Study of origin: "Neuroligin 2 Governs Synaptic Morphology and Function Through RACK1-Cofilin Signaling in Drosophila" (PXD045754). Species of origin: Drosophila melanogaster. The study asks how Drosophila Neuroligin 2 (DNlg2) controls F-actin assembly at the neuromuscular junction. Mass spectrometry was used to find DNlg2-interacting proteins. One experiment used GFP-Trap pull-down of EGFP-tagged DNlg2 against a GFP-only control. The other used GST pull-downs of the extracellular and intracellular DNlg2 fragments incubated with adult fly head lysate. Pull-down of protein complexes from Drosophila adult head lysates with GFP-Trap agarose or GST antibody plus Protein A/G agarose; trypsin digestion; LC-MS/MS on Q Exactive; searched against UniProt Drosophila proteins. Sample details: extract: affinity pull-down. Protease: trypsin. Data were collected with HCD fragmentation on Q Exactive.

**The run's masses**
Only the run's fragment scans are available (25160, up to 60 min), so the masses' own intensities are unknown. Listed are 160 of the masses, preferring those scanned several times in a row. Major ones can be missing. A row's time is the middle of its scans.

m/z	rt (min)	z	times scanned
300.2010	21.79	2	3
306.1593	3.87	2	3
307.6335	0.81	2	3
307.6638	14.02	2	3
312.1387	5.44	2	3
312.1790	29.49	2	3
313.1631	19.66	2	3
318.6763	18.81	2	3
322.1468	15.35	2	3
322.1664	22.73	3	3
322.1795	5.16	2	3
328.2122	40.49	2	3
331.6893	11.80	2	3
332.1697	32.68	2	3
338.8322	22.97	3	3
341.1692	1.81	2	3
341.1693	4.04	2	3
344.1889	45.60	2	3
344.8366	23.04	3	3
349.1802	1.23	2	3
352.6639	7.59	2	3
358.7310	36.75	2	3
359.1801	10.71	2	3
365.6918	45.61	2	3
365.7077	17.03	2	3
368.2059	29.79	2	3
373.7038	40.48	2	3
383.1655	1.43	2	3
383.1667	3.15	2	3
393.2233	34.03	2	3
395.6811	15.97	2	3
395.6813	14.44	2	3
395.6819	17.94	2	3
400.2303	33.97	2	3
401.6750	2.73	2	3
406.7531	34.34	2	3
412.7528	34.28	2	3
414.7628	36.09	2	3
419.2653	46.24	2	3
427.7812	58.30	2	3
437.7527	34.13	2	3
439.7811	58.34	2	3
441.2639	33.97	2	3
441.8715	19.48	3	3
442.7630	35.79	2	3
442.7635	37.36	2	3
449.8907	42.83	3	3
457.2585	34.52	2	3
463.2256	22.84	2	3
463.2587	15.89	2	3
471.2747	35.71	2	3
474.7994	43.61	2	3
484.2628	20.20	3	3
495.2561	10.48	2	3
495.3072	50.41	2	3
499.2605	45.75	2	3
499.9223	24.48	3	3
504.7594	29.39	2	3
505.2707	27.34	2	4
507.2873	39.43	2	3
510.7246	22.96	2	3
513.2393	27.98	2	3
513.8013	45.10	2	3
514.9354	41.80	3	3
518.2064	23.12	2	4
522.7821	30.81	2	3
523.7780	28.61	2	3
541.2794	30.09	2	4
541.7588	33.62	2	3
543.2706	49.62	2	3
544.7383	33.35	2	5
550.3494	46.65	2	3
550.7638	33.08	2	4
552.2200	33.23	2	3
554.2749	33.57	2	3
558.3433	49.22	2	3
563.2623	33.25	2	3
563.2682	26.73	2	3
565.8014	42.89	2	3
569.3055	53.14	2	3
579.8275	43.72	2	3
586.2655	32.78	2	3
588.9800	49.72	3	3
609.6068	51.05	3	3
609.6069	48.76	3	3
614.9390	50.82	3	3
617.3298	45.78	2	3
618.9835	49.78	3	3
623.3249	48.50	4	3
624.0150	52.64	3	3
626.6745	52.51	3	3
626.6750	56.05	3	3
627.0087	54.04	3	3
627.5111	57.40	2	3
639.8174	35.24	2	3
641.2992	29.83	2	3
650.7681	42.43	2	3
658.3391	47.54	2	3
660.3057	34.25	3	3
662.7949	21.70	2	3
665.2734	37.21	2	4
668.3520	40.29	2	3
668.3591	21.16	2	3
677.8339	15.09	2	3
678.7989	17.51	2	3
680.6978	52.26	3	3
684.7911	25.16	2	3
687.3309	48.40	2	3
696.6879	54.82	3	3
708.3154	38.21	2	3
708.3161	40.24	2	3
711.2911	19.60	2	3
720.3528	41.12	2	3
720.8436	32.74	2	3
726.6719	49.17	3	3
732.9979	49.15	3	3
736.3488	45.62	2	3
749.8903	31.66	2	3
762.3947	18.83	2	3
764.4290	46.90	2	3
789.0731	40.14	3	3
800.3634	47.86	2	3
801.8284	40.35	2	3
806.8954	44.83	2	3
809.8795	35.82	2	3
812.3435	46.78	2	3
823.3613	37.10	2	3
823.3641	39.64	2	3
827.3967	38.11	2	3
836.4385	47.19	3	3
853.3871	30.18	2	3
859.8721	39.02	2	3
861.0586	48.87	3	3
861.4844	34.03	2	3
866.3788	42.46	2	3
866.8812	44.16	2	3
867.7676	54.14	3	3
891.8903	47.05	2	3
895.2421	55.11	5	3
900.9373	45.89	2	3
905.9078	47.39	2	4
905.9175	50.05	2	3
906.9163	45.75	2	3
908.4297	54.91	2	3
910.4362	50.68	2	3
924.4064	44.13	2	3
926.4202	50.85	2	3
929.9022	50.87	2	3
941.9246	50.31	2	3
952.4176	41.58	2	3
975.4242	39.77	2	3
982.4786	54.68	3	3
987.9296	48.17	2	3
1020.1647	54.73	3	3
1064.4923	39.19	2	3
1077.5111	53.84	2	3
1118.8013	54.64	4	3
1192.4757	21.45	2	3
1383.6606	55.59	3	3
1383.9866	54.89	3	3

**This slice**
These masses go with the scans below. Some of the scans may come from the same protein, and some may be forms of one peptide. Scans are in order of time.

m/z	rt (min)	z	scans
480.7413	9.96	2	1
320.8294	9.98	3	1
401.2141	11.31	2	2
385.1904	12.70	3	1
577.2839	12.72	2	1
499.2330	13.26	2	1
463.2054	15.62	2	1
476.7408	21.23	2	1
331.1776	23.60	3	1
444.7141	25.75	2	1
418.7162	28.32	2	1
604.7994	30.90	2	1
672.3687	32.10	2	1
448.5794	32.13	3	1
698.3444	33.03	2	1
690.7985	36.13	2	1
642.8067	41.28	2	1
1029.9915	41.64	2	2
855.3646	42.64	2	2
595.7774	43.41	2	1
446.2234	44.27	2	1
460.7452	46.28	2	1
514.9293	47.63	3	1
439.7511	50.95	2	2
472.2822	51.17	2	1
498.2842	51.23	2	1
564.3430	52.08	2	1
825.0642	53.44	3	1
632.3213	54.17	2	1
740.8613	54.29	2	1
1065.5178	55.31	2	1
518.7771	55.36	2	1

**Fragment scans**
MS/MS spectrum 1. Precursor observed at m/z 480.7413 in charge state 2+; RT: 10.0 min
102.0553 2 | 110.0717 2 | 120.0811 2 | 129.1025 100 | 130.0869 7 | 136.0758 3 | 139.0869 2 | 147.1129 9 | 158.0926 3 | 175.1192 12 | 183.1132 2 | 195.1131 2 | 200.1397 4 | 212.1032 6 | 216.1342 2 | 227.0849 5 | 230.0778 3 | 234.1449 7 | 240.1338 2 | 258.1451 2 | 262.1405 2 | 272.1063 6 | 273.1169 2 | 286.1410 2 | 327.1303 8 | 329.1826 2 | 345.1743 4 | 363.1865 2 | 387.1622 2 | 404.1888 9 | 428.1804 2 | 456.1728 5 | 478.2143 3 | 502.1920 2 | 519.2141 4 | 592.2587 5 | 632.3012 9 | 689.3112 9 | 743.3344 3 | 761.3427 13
What it could be:
1. AKELDNDR: 0.99
What each peak is: 102.0553 [immonium E], 158.0926 [y1-NH3], 175.1192 [y1], 183.1132 [b2-NH3], 200.1397 [b2], 273.1169 [y2-NH3], 329.1826 [b3], 387.1622 [y3-NH3], 404.1888 [y3], 502.1920 [y4-NH3], 519.2141 [y4], 632.3012 [y5], 743.3344 [y6-H2O], 761.3427 [y6]

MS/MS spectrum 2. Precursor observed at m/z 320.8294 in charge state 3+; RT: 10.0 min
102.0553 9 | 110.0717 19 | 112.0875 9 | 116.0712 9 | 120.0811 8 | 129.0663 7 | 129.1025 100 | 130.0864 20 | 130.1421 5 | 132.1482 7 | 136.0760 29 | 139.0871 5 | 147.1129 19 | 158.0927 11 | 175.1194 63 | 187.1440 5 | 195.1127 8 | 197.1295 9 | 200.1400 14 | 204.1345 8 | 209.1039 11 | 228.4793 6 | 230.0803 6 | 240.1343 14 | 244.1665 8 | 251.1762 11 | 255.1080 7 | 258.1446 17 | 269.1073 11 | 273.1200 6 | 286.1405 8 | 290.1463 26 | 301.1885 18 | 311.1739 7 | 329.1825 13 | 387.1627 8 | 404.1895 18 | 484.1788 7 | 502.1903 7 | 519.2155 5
The same neutral mass as scan 1, at another charge and at about the same time. The peaks in common include that scan's b2, b3, y1, y3 and y4.
What it could be:
1. AKELDNDR: 0.99
What each peak is: 102.0553 [immonium E], 112.0875 [immonium R-NH3], 158.0927 [y1-NH3], 175.1194 [y1], 200.1400 [b2], 273.1200 [y2-NH3], 290.1463 [y2], 301.1885 [a3], 311.1739 [b3-H2O], 329.1825 [b3], 387.1627 [y3-NH3], 404.1895 [y3], 502.1903 [y4-NH3], 519.2155 [y4]

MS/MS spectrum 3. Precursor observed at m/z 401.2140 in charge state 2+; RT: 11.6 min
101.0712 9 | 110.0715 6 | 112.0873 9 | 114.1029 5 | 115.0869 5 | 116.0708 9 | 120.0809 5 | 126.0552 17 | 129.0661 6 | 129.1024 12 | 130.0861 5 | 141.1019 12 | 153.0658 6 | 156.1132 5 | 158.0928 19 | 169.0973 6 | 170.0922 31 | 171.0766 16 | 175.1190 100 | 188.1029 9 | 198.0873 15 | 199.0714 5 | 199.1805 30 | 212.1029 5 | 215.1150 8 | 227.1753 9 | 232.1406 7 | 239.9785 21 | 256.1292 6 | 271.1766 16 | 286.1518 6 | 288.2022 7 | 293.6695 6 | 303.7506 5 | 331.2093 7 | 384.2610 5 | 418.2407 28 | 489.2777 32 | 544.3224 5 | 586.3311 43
What it could be:
1. QSPASVGR: 0.99
What each peak is: 101.0712 [a1], 112.0873 [immonium R-NH3], 141.1019 [int(PA-CO)], 158.0928 [y1-NH3], 169.0973 [int(PA)], 175.1190 [y1], 188.1029 [a2], 198.0873 [b2-H2O], 199.0714 [b2-NH3], 215.1150 [y2-NH3], 232.1406 [y2], 256.1292 [int(SPA)], 293.6695 [y6^2], 331.2093 [y3], 418.2407 [y4], 489.2777 [y5], 586.3311 [y6]

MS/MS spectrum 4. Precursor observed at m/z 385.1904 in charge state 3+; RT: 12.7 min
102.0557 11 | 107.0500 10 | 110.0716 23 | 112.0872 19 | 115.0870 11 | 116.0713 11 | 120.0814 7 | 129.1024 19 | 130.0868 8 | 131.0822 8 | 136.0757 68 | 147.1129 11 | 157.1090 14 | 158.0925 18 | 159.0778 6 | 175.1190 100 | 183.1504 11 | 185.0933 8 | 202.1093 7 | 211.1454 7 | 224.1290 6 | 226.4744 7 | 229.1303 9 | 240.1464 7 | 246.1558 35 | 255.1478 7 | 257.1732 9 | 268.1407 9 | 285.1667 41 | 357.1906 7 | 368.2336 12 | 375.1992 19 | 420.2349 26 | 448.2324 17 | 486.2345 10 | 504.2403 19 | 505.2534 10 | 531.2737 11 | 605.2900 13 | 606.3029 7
What it could be:
1. RQYTTEEAR: 0.99
What each peak is: 102.0557 [immonium E], 112.0872 [immonium R-NH3], 136.0757 [immonium Y], 157.1090 [y1-H2O], 158.0925 [y1-NH3], 175.1190 [y1], 229.1303 [y2-NH3], 246.1558 [y2], 257.1732 [a2], 268.1407 [b2-NH3], 285.1667 [b2], 357.1906 [y3-H2O], 375.1992 [y3], 420.2349 [a3], 448.2324 [b3], 486.2345 [y4-H2O], 504.2403 [y4], 531.2737 [b4-H2O], 605.2900 [y5]

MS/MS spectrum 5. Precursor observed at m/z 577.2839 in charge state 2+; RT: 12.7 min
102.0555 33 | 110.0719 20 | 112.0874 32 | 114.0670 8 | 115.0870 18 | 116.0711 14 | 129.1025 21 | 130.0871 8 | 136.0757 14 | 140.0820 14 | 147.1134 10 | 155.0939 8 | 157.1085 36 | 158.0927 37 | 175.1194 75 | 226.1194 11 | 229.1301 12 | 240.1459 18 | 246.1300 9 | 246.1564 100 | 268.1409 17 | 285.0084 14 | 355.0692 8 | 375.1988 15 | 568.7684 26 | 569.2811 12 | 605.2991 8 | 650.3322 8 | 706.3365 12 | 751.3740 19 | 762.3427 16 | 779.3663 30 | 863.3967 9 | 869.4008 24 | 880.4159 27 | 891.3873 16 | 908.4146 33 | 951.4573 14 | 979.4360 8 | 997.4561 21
The same neutral mass as scan 4, at another charge and at about the same time. Recurring here: that scan's y1, y2, y3 and y5.
What it could be:
1. RQYTTEEAR: 0.99
What each peak is: 102.0555 [immonium E], 112.0874 [immonium R-NH3], 136.0757 [immonium Y], 157.1085 [y1-H2O], 158.0927 [y1-NH3], 175.1194 [y1], 229.1301 [y2-NH3], 246.1564 [y2], 268.1409 [b2-NH3], 375.1988 [y3], 568.7684 [prec-NH3^2], 605.2991 [y5], 650.3322 [b5], 706.3365 [y6], 751.3740 [a6], 762.3427 [b6-NH3], 779.3663 [b6], 869.4008 [y7], 880.4159 [a7], 891.3873 [b7-NH3], 908.4146 [b7], 951.4573 [a8], 979.4360 [b8], 997.4561 [y8]

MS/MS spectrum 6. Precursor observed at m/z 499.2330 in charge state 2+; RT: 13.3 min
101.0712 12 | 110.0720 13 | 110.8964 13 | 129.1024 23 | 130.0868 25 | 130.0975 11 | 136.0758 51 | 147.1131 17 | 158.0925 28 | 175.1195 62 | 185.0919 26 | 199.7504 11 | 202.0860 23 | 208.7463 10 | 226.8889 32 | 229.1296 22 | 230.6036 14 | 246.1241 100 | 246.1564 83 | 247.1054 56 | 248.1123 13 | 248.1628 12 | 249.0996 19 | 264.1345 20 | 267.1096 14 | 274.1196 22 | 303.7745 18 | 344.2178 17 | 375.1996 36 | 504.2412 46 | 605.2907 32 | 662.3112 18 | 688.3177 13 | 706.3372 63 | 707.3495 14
Against scan 4, the neutral mass is about 156.10 Da lighter. Shared peaks include scan 4's y1, y2, y3, y4 and y5.
What it could be:
1. QYTTEEAR: 0.99
What each peak is: 101.0712 [a1], 136.0758 [immonium Y], 158.0925 [y1-NH3], 175.1195 [y1], 229.1296 [y2-NH3], 246.1564 [y2], 264.1345 [a2], 274.1196 [b2-H2O], 375.1996 [y3], 504.2412 [y4], 605.2907 [y5], 706.3372 [y6]

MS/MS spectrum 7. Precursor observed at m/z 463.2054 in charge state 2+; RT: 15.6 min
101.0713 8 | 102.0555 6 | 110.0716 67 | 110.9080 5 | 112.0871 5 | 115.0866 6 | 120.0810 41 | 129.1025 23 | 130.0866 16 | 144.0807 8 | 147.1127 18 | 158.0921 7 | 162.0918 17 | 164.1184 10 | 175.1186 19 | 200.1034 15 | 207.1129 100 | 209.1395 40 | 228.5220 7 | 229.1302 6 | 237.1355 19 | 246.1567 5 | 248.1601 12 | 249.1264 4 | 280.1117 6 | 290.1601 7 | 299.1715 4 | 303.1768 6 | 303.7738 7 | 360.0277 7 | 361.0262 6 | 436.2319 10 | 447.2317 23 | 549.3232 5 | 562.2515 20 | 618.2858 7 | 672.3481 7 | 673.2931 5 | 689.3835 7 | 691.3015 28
What it could be:
1. SFEDSNAR: 0.99
What each peak is: 102.0555 [immonium E], 112.0871 [immonium R-NH3], 120.0810 [immonium F], 158.0921 [y1-NH3], 175.1186 [y1], 207.1129 [a2], 229.1302 [y2-NH3], 246.1567 [y2], 447.2317 [y4], 673.2931 [y6-H2O], 691.3015 [y6]

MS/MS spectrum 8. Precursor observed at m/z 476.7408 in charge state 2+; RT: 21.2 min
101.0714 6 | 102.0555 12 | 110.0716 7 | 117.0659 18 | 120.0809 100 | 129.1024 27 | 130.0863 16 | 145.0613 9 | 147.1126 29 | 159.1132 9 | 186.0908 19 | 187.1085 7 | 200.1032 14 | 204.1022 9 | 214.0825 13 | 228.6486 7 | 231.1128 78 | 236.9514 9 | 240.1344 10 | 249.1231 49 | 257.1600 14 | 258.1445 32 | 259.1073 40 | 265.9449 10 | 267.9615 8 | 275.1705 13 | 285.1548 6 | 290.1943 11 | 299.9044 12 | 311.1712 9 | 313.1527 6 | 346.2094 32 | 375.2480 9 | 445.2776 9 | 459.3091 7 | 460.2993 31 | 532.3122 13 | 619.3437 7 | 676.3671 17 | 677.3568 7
What it could be:
1. EFGSSVAQK: 0.99
What each peak is: 101.0714 [immonium Q], 102.0555 [a1], 117.0659 [int(GS-CO)], 120.0809 [immonium F], 129.1024 [y1-H2O], 130.0863 [y1-NH3], 145.0613 [int(GS)], 147.1126 [y1], 159.1132 [int(SV-CO)], 187.1085 [int(SV)], 200.1032 [int(AQ)], 249.1231 [a2], 257.1600 [y2-H2O], 258.1445 [y2-NH3], 259.1073 [b2-H2O], 275.1705 [y2], 346.2094 [y3], 445.2776 [y4], 532.3122 [y5], 619.3437 [y6], 676.3671 [y7]

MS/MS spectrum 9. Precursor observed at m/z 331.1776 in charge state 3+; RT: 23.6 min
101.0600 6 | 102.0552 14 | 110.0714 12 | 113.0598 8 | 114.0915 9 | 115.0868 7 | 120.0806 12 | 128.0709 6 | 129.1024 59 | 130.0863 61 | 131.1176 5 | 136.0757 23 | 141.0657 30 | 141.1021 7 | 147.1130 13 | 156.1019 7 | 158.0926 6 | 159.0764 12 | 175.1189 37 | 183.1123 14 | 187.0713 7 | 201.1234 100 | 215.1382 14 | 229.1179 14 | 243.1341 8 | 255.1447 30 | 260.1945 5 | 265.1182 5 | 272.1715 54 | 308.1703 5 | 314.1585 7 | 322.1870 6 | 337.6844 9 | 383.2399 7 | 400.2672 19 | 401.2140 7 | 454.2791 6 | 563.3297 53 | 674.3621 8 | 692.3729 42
What it could be:
1. ADLEYKPR: 0.99
What each peak is: 102.0552 [immonium E], 136.0757 [immonium Y], 158.0926 [y1-NH3], 159.0764 [a2], 175.1189 [y1], 187.0713 [b2], 201.1234 [int(DL-CO)], 215.1382 [int(LE-CO)], 229.1179 [int(DL)], 243.1341 [int(LE)], 255.1447 [y2-NH3], 272.1715 [y2], 337.6844 [y5-H2O^2], 383.2399 [y3-NH3], 400.2672 [y3], 563.3297 [y4], 674.3621 [y5-H2O], 692.3729 [y5]

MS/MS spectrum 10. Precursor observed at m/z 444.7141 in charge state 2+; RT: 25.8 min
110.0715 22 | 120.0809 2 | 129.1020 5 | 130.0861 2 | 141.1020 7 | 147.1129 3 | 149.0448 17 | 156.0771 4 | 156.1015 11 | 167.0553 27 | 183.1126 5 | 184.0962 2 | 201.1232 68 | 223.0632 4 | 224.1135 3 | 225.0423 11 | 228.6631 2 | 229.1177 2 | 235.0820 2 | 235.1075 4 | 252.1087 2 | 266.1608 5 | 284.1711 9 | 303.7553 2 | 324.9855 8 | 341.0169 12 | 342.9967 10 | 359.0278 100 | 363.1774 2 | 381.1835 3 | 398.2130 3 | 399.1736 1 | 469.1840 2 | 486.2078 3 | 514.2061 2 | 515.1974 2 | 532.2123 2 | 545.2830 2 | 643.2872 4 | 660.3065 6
What it could be:
1. DIDFNHK: 0.99
What each peak is: 110.0715 [immonium H], 120.0809 [immonium F], 129.1020 [y1-H2O], 130.0861 [y1-NH3], 147.1129 [y1], 201.1232 [a2], 229.1177 [b2], 266.1608 [y2-H2O], 284.1711 [y2], 381.1835 [y3-NH3], 398.2130 [y3], 399.1736 [int(FNH)], 514.2061 [int(DFNH)], 545.2830 [y4], 643.2872 [y5-NH3], 660.3065 [y5]

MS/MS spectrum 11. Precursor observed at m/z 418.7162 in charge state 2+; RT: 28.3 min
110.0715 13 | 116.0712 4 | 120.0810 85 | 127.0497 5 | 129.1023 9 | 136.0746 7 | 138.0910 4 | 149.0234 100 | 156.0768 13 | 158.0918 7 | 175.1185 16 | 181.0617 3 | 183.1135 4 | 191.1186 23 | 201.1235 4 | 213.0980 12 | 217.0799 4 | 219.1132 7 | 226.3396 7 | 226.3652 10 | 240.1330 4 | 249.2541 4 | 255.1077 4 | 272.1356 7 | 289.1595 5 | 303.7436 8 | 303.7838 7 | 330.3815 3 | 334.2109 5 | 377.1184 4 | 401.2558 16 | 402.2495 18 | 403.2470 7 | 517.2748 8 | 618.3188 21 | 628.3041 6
What it could be:
1. AFTDINR: 0.99
What each peak is: 120.0810 [immonium F], 158.0918 [y1-NH3], 175.1185 [y1], 191.1186 [a2], 217.0799 [int(TD)], 219.1132 [b2], 272.1356 [y2-NH3], 289.1595 [y2], 402.2495 [y3], 517.2748 [y4], 618.3188 [y5]

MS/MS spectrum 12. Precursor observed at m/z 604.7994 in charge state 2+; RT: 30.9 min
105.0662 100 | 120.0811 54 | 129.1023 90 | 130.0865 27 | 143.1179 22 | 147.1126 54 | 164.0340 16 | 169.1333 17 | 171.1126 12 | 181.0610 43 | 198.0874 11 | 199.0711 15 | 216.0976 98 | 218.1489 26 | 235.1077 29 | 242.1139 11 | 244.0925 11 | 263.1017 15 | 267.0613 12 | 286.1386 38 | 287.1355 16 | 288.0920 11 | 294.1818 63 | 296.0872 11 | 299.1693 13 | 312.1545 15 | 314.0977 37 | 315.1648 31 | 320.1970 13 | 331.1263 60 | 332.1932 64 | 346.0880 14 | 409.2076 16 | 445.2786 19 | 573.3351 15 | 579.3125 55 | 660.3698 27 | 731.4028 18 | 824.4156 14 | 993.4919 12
What it could be:
1. SQDFASGAINAK: 0.99
What each peak is: 120.0811 [immonium F], 129.1023 [y1-H2O], 130.0865 [y1-NH3], 147.1126 [y1], 198.0874 [b2-H2O], 199.0711 [b2-NH3], 216.0976 [b2], 218.1489 [y2], 235.1077 [int(DF-CO)], 244.0925 [int(QD)], 263.1017 [int(DF)], 287.1355 [int(ASGA)], 299.1693 [int(AIN)], 314.0977 [b3-NH3], 315.1648 [y3-NH3], 331.1263 [b3], 332.1932 [y3], 445.2786 [y4], 573.3351 [y6], 660.3698 [y7], 731.4028 [y8], 993.4919 [y10]

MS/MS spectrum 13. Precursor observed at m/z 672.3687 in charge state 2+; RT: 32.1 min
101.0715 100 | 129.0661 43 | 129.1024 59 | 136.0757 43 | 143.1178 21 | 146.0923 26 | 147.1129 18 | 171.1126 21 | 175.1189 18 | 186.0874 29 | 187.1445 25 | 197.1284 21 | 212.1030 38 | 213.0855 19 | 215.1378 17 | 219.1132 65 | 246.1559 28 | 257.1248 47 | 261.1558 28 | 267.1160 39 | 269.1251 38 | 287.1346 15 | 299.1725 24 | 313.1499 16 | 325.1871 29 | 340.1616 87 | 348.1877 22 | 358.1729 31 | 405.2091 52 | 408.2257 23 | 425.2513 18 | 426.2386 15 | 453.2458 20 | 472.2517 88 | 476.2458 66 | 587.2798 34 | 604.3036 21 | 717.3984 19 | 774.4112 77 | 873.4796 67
What it could be:
1. AGQTIVGLQAGSNK: 0.99
What each peak is: 101.0715 [a2], 129.0661 [b2], 129.1024 [y1-H2O], 143.1178 [int(GL-CO)], 147.1129 [y1], 171.1126 [int(GL)], 186.0874 [int(GQ)], 187.1445 [int(TI-CO)], 197.1284 [int(TI-H2O)], 215.1378 [int(TI)], 257.1248 [b3], 261.1558 [y2], 269.1251 [int(GQT-H2O)], 287.1346 [int(GQT)], 299.1725 [int(GLQ)], 340.1616 [b4-H2O], 348.1877 [y3], 358.1729 [b4], 405.2091 [y4], 453.2458 [b5-H2O], 476.2458 [y5], 587.2798 [y6-NH3], 604.3036 [y6], 774.4112 [y8], 873.4796 [y9]

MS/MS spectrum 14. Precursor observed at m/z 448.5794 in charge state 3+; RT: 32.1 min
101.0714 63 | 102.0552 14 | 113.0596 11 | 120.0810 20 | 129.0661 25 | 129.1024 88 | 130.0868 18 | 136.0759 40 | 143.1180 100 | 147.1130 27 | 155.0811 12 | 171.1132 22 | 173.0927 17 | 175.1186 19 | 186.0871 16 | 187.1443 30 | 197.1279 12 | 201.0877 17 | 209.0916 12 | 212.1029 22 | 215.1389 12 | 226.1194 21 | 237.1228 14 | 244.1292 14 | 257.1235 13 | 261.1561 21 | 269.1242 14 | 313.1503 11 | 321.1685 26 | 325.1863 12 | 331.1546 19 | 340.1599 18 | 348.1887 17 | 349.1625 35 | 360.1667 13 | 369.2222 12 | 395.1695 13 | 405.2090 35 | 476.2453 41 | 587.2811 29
The same neutral mass as scan 13, in a different charge state and at about the same time. Recurring here: that scan's b2, b3, y1, y2, y3, y4 and y5.
What it could be:
1. AGQTIVGLQAGSNK: 0.99
What each peak is: 101.0714 [a2], 129.0661 [b2], 129.1024 [y1-H2O], 130.0868 [y1-NH3], 147.1130 [y1], 244.1292 [y2-NH3], 257.1235 [b3], 261.1561 [y2], 340.1599 [b4-H2O], 348.1887 [y3], 405.2090 [y4], 476.2453 [y5], 587.2811 [y6-NH3]

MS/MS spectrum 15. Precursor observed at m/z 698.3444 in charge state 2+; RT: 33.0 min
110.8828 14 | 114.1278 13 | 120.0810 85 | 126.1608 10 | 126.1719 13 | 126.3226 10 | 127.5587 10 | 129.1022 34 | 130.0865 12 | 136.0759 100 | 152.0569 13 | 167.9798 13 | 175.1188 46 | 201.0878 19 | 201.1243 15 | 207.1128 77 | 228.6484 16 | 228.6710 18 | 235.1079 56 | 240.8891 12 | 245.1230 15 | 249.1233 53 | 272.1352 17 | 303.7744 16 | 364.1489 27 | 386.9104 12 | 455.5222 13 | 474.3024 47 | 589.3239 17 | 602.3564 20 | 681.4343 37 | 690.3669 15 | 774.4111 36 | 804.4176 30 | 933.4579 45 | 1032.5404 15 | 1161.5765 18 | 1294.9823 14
What it could be:
1. YAEVENTDIVSR: 0.99
What each peak is: 136.0759 [immonium Y], 175.1188 [y1], 201.0878 [int(AE)], 207.1128 [a2], 235.1079 [b2], 245.1230 [y2-NH3], 364.1489 [b3], 474.3024 [y4], 589.3239 [y5], 690.3669 [y6], 804.4176 [y7], 933.4579 [y8], 1032.5404 [y9], 1161.5765 [y10]

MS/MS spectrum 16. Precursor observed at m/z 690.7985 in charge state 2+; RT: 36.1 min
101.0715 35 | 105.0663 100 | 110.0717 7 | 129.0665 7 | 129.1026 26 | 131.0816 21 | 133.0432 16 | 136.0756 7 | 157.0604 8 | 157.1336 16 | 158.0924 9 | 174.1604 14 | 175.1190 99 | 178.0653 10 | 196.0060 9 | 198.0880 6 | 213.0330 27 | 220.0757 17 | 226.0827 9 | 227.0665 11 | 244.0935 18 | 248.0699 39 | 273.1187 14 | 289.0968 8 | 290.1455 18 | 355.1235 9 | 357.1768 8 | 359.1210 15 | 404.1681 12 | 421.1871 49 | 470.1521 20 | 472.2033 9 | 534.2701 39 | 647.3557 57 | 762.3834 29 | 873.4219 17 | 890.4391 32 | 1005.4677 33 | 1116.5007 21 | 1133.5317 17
What it could be:
1. SC(cam)QDQDLIMDR: 0.99
What each peak is: 101.0715 [immonium Q], 133.0432 [immonium C(cam)], 158.0924 [y1-NH3], 175.1190 [y1], 220.0757 [a2], 244.0935 [int(QD)], 248.0699 [b2], 273.1187 [y2-NH3], 289.0968 [int(C(cam)Q)], 290.1455 [y2], 357.1768 [int(QDL)], 359.1210 [int(DQD)], 421.1871 [y3], 472.2033 [int(DQDL)], 534.2701 [y4], 647.3557 [y5], 762.3834 [y6], 873.4219 [y7-NH3], 890.4391 [y7], 1005.4677 [y8], 1116.5007 [y9-NH3], 1133.5317 [y9]

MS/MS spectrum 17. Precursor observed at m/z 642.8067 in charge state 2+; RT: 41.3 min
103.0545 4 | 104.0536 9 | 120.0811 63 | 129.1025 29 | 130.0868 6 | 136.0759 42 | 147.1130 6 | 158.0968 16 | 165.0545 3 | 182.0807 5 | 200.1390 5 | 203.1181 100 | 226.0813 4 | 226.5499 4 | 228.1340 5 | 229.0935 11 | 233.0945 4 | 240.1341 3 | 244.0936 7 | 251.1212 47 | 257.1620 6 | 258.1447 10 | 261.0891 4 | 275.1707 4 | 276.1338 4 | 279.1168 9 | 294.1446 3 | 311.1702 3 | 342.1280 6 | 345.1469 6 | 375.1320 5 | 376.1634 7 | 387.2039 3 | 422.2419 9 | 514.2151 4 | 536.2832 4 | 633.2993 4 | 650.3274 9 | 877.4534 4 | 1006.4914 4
What it could be:
1. FMENINNFQK: 0.99
What each peak is: 104.0536 [immonium M], 120.0811 [immonium F], 129.1025 [y1-H2O], 130.0868 [y1-NH3], 147.1130 [y1], 251.1212 [a2], 257.1620 [y2-H2O], 258.1447 [y2-NH3], 275.1707 [y2], 279.1168 [b2], 375.1320 [int(MEN)], 376.1634 [int(NNF)], 422.2419 [y3], 536.2832 [y4], 633.2993 [y5-NH3], 650.3274 [y5], 877.4534 [y7], 1006.4914 [y8]

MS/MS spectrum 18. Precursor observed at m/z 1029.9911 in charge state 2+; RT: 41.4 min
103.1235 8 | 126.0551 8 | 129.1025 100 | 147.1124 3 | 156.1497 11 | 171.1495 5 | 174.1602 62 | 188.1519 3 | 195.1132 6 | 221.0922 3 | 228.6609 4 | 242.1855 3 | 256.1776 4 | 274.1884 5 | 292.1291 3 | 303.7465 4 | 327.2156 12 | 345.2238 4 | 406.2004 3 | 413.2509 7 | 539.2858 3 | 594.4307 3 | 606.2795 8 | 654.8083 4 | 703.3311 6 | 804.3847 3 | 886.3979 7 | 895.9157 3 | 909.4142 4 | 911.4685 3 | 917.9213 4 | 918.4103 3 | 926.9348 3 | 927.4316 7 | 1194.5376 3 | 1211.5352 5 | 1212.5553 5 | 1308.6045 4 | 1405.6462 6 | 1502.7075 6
What it could be:
1. GYAAPPPPPPPMPSSNYYR: 0.90
What each peak is: 221.0922 [b2], 292.1291 [b3], 606.2795 [y10^2], 654.8083 [y11^2], 703.3311 [y12^2], 886.3979 [y7], 1308.6045 [y11], 1405.6462 [y12], 1502.7075 [y13]

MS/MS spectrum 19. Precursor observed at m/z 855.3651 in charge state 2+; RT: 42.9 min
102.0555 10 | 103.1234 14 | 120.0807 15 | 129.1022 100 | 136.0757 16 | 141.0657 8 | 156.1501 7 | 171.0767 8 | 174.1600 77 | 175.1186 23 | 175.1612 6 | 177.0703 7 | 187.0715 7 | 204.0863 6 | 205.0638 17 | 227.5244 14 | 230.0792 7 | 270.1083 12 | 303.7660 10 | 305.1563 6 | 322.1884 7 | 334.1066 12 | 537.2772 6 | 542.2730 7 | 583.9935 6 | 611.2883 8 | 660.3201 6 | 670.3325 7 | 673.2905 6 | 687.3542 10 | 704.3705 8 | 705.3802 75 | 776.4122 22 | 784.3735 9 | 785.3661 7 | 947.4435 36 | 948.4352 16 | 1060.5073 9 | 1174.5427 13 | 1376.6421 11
What it could be:
1. M(ox)GESDNIYNQGYFR: 0.99
What each peak is: 102.0555 [immonium E], 120.0807 [immonium F], 136.0757 [immonium Y], 141.0657 [b2-CH4SO], 175.1186 [y1], 177.0703 [a2], 205.0638 [b2], 270.1083 [b3-CH4SO], 305.1563 [y2-NH3], 322.1884 [y2], 334.1066 [b3], 542.2730 [y4], 670.3325 [y5], 784.3735 [y6], 947.4435 [y7], 1060.5073 [y8], 1376.6421 [y11]

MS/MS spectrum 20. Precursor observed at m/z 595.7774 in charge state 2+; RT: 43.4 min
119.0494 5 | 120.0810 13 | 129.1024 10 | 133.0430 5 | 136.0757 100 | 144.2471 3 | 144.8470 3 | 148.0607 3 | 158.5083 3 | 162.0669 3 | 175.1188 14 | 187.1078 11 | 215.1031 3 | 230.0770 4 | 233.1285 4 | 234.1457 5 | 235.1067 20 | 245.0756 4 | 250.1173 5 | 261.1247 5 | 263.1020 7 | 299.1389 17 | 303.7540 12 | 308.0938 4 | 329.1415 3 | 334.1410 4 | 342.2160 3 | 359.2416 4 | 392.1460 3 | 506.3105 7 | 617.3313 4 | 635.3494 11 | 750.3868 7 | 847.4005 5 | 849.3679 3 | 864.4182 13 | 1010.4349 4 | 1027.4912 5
What it could be:
1. YYNDEFLAR: 0.99
What each peak is: 120.0810 [immonium F], 136.0757 [immonium Y], 175.1188 [y1], 230.0770 [int(ND)], 245.0756 [int(DE)], 299.1389 [a2], 342.2160 [y3-NH3], 359.2416 [y3], 392.1460 [int(DEF)], 506.3105 [y4], 617.3313 [y5-H2O], 635.3494 [y5], 750.3868 [y6], 847.4005 [y7-NH3], 864.4182 [y7], 1027.4912 [y8]

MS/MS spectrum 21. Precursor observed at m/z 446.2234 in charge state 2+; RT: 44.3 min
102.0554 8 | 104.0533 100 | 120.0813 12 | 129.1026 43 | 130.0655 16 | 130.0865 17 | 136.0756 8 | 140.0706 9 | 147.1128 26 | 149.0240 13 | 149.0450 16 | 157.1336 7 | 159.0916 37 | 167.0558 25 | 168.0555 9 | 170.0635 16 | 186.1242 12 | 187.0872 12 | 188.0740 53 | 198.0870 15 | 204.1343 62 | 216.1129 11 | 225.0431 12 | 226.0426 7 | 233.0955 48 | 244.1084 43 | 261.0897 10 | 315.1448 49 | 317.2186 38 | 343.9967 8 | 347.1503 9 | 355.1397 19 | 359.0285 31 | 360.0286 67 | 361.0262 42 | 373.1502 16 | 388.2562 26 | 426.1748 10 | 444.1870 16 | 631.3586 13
What it could be:
1. MEGWALGK: 0.99
What each peak is: 102.0554 [immonium E], 104.0533 [immonium M], 129.1026 [y1-H2O], 130.0865 [y1-NH3], 147.1128 [y1], 159.0916 [immonium W], 186.1242 [y2-H2O], 204.1343 [y2], 233.0955 [a2], 261.0897 [b2], 315.1448 [int(GWA)], 317.2186 [y3], 355.1397 [int(EGW-H2O)], 373.1502 [int(EGW)], 388.2562 [y4], 444.1870 [int(EGWA)], 631.3586 [y6]

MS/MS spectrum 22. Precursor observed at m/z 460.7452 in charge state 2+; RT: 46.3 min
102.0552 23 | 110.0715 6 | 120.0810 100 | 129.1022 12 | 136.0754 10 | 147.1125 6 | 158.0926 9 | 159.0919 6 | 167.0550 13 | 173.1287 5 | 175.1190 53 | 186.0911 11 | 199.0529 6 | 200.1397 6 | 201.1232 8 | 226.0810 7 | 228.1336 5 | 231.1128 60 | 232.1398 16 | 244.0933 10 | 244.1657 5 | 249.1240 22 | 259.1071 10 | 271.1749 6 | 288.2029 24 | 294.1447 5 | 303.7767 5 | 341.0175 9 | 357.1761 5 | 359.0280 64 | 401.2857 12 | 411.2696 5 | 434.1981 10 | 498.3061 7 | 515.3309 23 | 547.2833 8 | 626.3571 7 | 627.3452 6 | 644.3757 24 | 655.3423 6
What it could be:
1. EFENILR: 0.98
What each peak is: 102.0552 [a1], 120.0810 [immonium F], 158.0926 [y1-NH3], 175.1190 [y1], 200.1397 [int(NI-CO)], 226.0810 [int(EN-H2O)], 228.1336 [int(NI)], 244.0933 [int(EN)], 249.1240 [a2], 259.1071 [b2-H2O], 271.1749 [y2-NH3], 288.2029 [y2], 357.1761 [int(ENI)], 401.2857 [y3], 498.3061 [y4-NH3], 515.3309 [y4], 626.3571 [y5-H2O], 627.3452 [y5-NH3], 644.3757 [y5]

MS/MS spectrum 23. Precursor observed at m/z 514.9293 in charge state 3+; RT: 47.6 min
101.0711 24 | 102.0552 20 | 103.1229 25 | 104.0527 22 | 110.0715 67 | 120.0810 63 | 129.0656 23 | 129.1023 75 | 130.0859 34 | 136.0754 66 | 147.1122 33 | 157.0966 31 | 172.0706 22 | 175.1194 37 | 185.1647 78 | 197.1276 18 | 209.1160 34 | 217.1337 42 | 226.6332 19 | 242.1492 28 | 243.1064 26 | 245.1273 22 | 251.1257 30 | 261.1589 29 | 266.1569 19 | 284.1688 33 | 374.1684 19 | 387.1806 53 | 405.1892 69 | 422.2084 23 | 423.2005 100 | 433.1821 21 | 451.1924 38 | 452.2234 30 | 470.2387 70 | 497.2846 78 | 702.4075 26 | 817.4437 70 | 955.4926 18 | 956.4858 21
What it could be:
1. AGNLTMPFEAVQHK: 0.90
What each peak is: 101.0711 [a2], 102.0552 [immonium E], 104.0527 [immonium M], 110.0715 [immonium H], 120.0810 [immonium F], 129.0656 [b2], 129.1023 [y1-H2O], 130.0859 [y1-NH3], 147.1122 [y1], 243.1064 [b3], 266.1569 [y2-H2O], 284.1688 [y2], 374.1684 [int(PFE)], 955.4926 [y8]

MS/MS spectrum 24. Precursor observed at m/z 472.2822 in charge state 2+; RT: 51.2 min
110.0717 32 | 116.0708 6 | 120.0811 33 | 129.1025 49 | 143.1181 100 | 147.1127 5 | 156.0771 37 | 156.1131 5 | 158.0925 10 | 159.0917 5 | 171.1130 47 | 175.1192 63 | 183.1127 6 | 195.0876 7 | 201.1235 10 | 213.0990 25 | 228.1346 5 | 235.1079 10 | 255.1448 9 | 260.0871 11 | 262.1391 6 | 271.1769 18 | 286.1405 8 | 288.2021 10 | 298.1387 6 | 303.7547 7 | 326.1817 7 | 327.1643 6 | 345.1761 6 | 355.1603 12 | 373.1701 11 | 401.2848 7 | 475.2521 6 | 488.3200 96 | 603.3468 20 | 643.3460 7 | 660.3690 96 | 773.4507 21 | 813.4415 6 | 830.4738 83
What it could be:
1. LGLGDSLLR: 0.99
What each peak is: 143.1181 [a2], 158.0925 [y1-NH3], 171.1130 [b2], 175.1192 [y1], 183.1127 [int(SL-H2O)], 201.1235 [int(SL)], 228.1346 [int(GLG)], 260.0871 [int(GDS)], 271.1769 [y2-NH3], 286.1405 [int(LGD)], 288.2021 [y2], 373.1701 [int(LGDS)], 401.2848 [y3], 488.3200 [y4], 603.3468 [y5], 643.3460 [y6-NH3], 660.3690 [y6], 773.4507 [y7], 813.4415 [y8-NH3], 830.4738 [y8]

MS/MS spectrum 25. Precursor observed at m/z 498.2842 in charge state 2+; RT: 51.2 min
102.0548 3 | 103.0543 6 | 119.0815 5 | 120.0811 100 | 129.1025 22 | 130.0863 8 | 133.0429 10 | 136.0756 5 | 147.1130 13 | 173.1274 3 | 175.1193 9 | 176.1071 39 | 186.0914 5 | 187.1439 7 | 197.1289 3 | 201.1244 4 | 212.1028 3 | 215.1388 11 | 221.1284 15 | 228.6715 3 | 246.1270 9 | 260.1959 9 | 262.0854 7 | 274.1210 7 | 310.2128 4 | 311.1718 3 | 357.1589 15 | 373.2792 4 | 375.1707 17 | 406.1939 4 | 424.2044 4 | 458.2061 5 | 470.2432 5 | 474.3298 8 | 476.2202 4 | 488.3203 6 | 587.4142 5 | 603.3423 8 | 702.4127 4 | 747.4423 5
What it could be:
1. FTC(cam)LTLLK: 0.99
What each peak is: 120.0811 [immonium F], 129.1025 [y1-H2O], 130.0863 [y1-NH3], 133.0429 [immonium C(cam)], 147.1130 [y1], 187.1439 [int(LT-CO)], 197.1289 [int(LT-H2O)], 215.1388 [int(LT)], 221.1284 [a2], 246.1270 [int(C(cam)L-CO)], 260.1959 [y2], 262.0854 [int(TC(cam))], 274.1210 [int(C(cam)L)], 357.1589 [int(TC(cam)L-H2O)], 373.2792 [y3], 375.1707 [int(TC(cam)L)], 474.3298 [y4], 476.2202 [int(TC(cam)LT)], 587.4142 [y5], 747.4423 [y6]

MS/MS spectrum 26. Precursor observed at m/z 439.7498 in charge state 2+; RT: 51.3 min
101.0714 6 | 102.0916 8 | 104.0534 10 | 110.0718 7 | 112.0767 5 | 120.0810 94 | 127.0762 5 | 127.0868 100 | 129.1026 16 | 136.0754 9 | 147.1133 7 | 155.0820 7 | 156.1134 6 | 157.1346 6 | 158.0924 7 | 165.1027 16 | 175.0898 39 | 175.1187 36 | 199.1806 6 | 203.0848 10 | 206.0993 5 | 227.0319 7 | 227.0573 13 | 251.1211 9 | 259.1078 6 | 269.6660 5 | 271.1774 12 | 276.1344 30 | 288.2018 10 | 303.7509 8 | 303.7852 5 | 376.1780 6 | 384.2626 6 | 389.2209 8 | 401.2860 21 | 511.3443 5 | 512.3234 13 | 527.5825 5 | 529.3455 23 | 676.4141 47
What it could be:
1. AMFQIIR: 0.99
What each peak is: 101.0714 [immonium Q], 104.0534 [immonium M], 120.0810 [immonium F], 158.0924 [y1-NH3], 175.0898 [a2], 175.1187 [y1], 203.0848 [b2], 271.1774 [y2-NH3], 276.1344 [int(FQ)], 288.2018 [y2], 384.2626 [y3-NH3], 389.2209 [int(FQI)], 401.2860 [y3], 512.3234 [y4-NH3], 529.3455 [y4], 676.4141 [y5]

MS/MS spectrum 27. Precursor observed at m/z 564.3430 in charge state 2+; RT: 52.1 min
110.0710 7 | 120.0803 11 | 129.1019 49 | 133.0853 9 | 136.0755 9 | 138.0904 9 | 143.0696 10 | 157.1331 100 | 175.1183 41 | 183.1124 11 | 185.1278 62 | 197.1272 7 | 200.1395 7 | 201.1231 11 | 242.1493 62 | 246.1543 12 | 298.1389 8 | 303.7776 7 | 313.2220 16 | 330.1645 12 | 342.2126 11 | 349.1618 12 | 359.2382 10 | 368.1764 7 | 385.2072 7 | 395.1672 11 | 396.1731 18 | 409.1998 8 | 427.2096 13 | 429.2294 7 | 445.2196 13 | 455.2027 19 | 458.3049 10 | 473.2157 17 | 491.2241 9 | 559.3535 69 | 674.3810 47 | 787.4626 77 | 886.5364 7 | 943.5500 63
What it could be:
1. ALGVLDTVIAR: 0.99
What each peak is: 157.1331 [a2], 175.1183 [y1], 183.1124 [int(TV-H2O)], 185.1278 [b2], 201.1231 [int(TV)], 242.1493 [b3], 246.1543 [y2], 330.1645 [int(LDT)], 342.2126 [y3-NH3], 359.2382 [y3], 385.2072 [int(GVLD)], 429.2294 [int(VLDT)], 458.3049 [y4], 559.3535 [y5], 674.3810 [y6], 787.4626 [y7], 886.5364 [y8], 943.5500 [y9]

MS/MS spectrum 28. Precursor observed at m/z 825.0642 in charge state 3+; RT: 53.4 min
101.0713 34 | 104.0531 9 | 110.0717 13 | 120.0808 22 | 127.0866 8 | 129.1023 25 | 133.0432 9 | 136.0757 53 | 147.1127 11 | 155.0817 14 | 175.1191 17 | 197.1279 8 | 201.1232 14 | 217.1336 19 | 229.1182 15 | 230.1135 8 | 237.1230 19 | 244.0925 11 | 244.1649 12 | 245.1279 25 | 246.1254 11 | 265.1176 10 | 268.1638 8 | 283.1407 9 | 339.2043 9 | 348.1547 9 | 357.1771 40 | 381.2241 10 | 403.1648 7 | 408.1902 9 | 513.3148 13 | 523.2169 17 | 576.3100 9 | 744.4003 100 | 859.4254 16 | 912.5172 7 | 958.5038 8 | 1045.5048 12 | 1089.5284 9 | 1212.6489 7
What it could be:
1. LDQIPFYDTQYMVDPANSISR: 0.90
What each peak is: 101.0713 [immonium Q], 104.0531 [immonium M], 120.0808 [immonium F], 136.0757 [immonium Y], 175.1191 [y1], 201.1232 [a2], 229.1182 [b2], 230.1135 [int(TQ)], 244.0925 [int(DQ)], 245.1279 [y2-NH3], 283.1407 [int(PAN)], 339.2043 [int(QIP)], 357.1771 [b3], 408.1902 [int(PFY)], 523.2169 [int(PFYD)], 576.3100 [y5], 744.4003 [y7], 859.4254 [y8], 958.5038 [y9], 1089.5284 [y10]

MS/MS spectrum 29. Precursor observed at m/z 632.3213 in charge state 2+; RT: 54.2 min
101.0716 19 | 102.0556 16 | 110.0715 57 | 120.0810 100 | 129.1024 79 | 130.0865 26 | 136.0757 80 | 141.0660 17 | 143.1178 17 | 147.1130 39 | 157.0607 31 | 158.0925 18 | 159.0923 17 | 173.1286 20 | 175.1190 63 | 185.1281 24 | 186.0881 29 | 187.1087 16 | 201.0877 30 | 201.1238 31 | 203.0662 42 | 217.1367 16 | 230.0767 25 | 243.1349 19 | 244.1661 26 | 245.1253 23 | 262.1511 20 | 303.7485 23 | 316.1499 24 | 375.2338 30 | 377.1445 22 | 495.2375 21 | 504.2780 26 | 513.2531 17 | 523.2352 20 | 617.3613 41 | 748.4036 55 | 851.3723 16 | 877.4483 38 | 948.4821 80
What it could be:
1. SDIAEMLELSR: 0.90
What each peak is: 102.0556 [immonium E], 158.0925 [y1-NH3], 175.1190 [y1], 203.0662 [b2], 245.1253 [y2-NH3], 262.1511 [y2], 316.1499 [b3], 375.2338 [y3], 504.2780 [y4], 617.3613 [y5], 748.4036 [y6], 877.4483 [y7], 948.4821 [y8]

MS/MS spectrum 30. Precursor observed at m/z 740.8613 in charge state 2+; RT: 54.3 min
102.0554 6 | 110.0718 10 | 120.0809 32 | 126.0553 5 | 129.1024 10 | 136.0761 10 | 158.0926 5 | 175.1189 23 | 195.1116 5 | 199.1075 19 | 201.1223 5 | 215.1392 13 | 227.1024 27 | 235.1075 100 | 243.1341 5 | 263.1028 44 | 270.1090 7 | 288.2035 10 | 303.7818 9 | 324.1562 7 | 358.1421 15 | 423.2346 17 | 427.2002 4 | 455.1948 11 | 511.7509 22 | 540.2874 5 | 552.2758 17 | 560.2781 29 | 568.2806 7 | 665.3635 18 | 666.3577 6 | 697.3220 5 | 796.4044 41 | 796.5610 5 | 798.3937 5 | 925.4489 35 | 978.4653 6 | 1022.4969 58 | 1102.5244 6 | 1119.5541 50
What it could be:
1. DFVPPEMIETFR: 0.99
What each peak is: 102.0554 [immonium E], 120.0809 [immonium F], 158.0926 [y1-NH3], 175.1189 [y1], 195.1116 [int(PP)], 199.1075 [int(PE-CO)], 215.1392 [int(IE-CO)], 227.1024 [int(PE)], 235.1075 [a2], 243.1341 [int(IE)], 263.1028 [b2], 324.1562 [int(PPE)], 358.1421 [int(PEM)], 423.2346 [y3], 455.1948 [int(PPEM)], 511.7509 [y8^2], 552.2758 [y4], 560.2781 [y9^2], 568.2806 [int(PPEMI)], 665.3635 [y5], 697.3220 [int(PPEMIE)], 796.4044 [y6], 925.4489 [y7], 1022.4969 [y8], 1102.5244 [y9-NH3], 1119.5541 [y9]

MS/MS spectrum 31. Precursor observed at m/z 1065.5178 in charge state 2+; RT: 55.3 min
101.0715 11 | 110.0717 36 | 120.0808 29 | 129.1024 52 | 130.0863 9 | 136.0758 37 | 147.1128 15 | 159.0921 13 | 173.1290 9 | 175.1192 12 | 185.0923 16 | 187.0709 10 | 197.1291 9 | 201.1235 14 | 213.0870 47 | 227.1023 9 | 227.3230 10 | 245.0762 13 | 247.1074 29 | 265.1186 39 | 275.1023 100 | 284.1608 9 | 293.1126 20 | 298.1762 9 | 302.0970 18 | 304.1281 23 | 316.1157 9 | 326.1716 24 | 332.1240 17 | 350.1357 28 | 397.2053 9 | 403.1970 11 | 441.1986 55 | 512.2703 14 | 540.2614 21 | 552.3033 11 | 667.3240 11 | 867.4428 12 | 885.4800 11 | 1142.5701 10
What it could be:
1. EYGVPDIDVFQTVDLYEK: 0.90
What each peak is: 101.0715 [immonium Q], 120.0808 [immonium F], 129.1024 [y1-H2O], 130.0863 [y1-NH3], 136.0758 [immonium Y], 147.1128 [y1], 173.1290 [int(TV-CO)], 185.0923 [int(PD-CO)], 197.1291 [int(VP)], 201.1235 [int(TV)], 213.0870 [int(PD)], 265.1186 [a2], 275.1023 [b2-H2O], 293.1126 [b2], 326.1716 [int(PDI)], 332.1240 [b3-H2O], 350.1357 [b3], 441.1986 [int(PDID)], 540.2614 [int(PDIDV)], 552.3033 [y4], 667.3240 [y5], 867.4428 [y7], 1142.5701 [y9]

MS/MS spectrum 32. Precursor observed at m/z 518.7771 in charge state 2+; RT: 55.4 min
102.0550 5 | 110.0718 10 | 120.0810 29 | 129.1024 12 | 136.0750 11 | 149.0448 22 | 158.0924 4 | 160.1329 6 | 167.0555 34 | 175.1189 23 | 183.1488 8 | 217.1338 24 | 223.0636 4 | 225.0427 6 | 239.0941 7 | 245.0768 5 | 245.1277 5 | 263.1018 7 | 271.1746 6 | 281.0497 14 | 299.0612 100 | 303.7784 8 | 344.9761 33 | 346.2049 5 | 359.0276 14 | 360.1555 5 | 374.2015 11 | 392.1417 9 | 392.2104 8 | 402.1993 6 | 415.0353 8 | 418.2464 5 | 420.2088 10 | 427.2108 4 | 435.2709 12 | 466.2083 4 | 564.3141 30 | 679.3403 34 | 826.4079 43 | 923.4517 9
What it could be:
1. LPFDEFLR: 0.99
What each peak is: 102.0550 [immonium E], 120.0810 [immonium F], 158.0924 [y1-NH3], 175.1189 [y1], 183.1488 [a2], 271.1746 [y2-NH3], 360.1555 [int(PFD)], 392.1417 [int(FDE)], 418.2464 [y3-NH3], 435.2709 [y3], 564.3141 [y4], 679.3403 [y5], 826.4079 [y6]

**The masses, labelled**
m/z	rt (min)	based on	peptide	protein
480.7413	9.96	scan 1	AKELDNDR	ninaC
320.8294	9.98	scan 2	AKELDNDR	ninaC
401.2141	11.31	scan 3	QSPASVGR	ninaC
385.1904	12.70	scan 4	RQYTTEEAR	ninaC
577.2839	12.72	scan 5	RQYTTEEAR	ninaC
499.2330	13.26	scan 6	QYTTEEAR	ninaC
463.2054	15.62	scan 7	SFEDSNAR	ninaC
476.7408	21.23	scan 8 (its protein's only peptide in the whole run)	EFGSSVAQK	GEO08256p1 (Q9W306) (rests on one peptide)
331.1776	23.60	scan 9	ADLEYKPR	ninaC
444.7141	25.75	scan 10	DIDFNHK	ninaC
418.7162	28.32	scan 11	AFTDINR	ninaC
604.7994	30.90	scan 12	SQDFASGAINAK	SmydA-9
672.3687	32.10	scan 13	AGQTIVGLQAGSNK	Mp20
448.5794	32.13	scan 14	AGQTIVGLQAGSNK	Mp20
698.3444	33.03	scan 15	YAEVENTDIVSR	ninaC
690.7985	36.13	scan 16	SC(cam)QDQDLIMDR	ninaC
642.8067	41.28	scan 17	FMENINNFQK	Mp20
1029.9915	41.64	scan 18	GYAAPPPPPPPMPSSNYYR	ninaC
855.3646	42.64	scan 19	M(ox)GESDNIYNQGYFR	ninaC
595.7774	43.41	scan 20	YYNDEFLAR	ninaC
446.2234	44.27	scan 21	MEGWALGK	ninaC
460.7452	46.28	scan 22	EFENILR	ninaC
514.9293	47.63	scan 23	AGNLTMPFEAVQHK	ninaC
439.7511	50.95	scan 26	AMFQIIR	ninaC
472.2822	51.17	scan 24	LGLGDSLLR	SmydA-9
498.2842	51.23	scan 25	FTC(cam)LTLLK	ninaC
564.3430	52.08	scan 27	ALGVLDTVIAR	ninaC
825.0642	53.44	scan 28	LDQIPFYDTQYMVDPANSISR	ninaC
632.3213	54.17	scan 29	SDIAEMLELSR	ninaC
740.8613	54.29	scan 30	DFVPPEMIETFR	ninaC
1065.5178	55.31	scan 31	EYGVPDIDVFQTVDLYEK	Mp20
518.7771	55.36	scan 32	LPFDEFLR	ninaC

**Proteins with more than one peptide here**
- Scans 1, 2, 3, 4, 5, 6, 7, 9, 10, 11, 15, 16, 18, 19, 20, 21, 22, 23, 25, 26, 27, 28, 29, 30 and 32: 23 peptides of Neither inactivation nor afterpotential protein C (ninaC, P10676). These scans cover residues 33-40, 233-239, 294-304, 576-589, 615-626, 656-664, 786-796, 828-846, 864-877, 910-917, 935-942, 955-965, 973-980, 1009-1016, 1023-1031, 1192-1212, 1263-1276, 1323-1341 and 1460-1475 of its 1501 residues.
- Scans 12 and 24: 2 peptides of RE62495p (SmydA-9, Q8SYH2). These scans cover residues 333-344 and 413-421 of its 500 residues.
- Scans 13, 14, 17 and 31: 3 peptides of Muscle-specific protein 20 (Mp20, P14318). These scans cover residues 75-84, 88-105 and 152-165 of its 184 residues.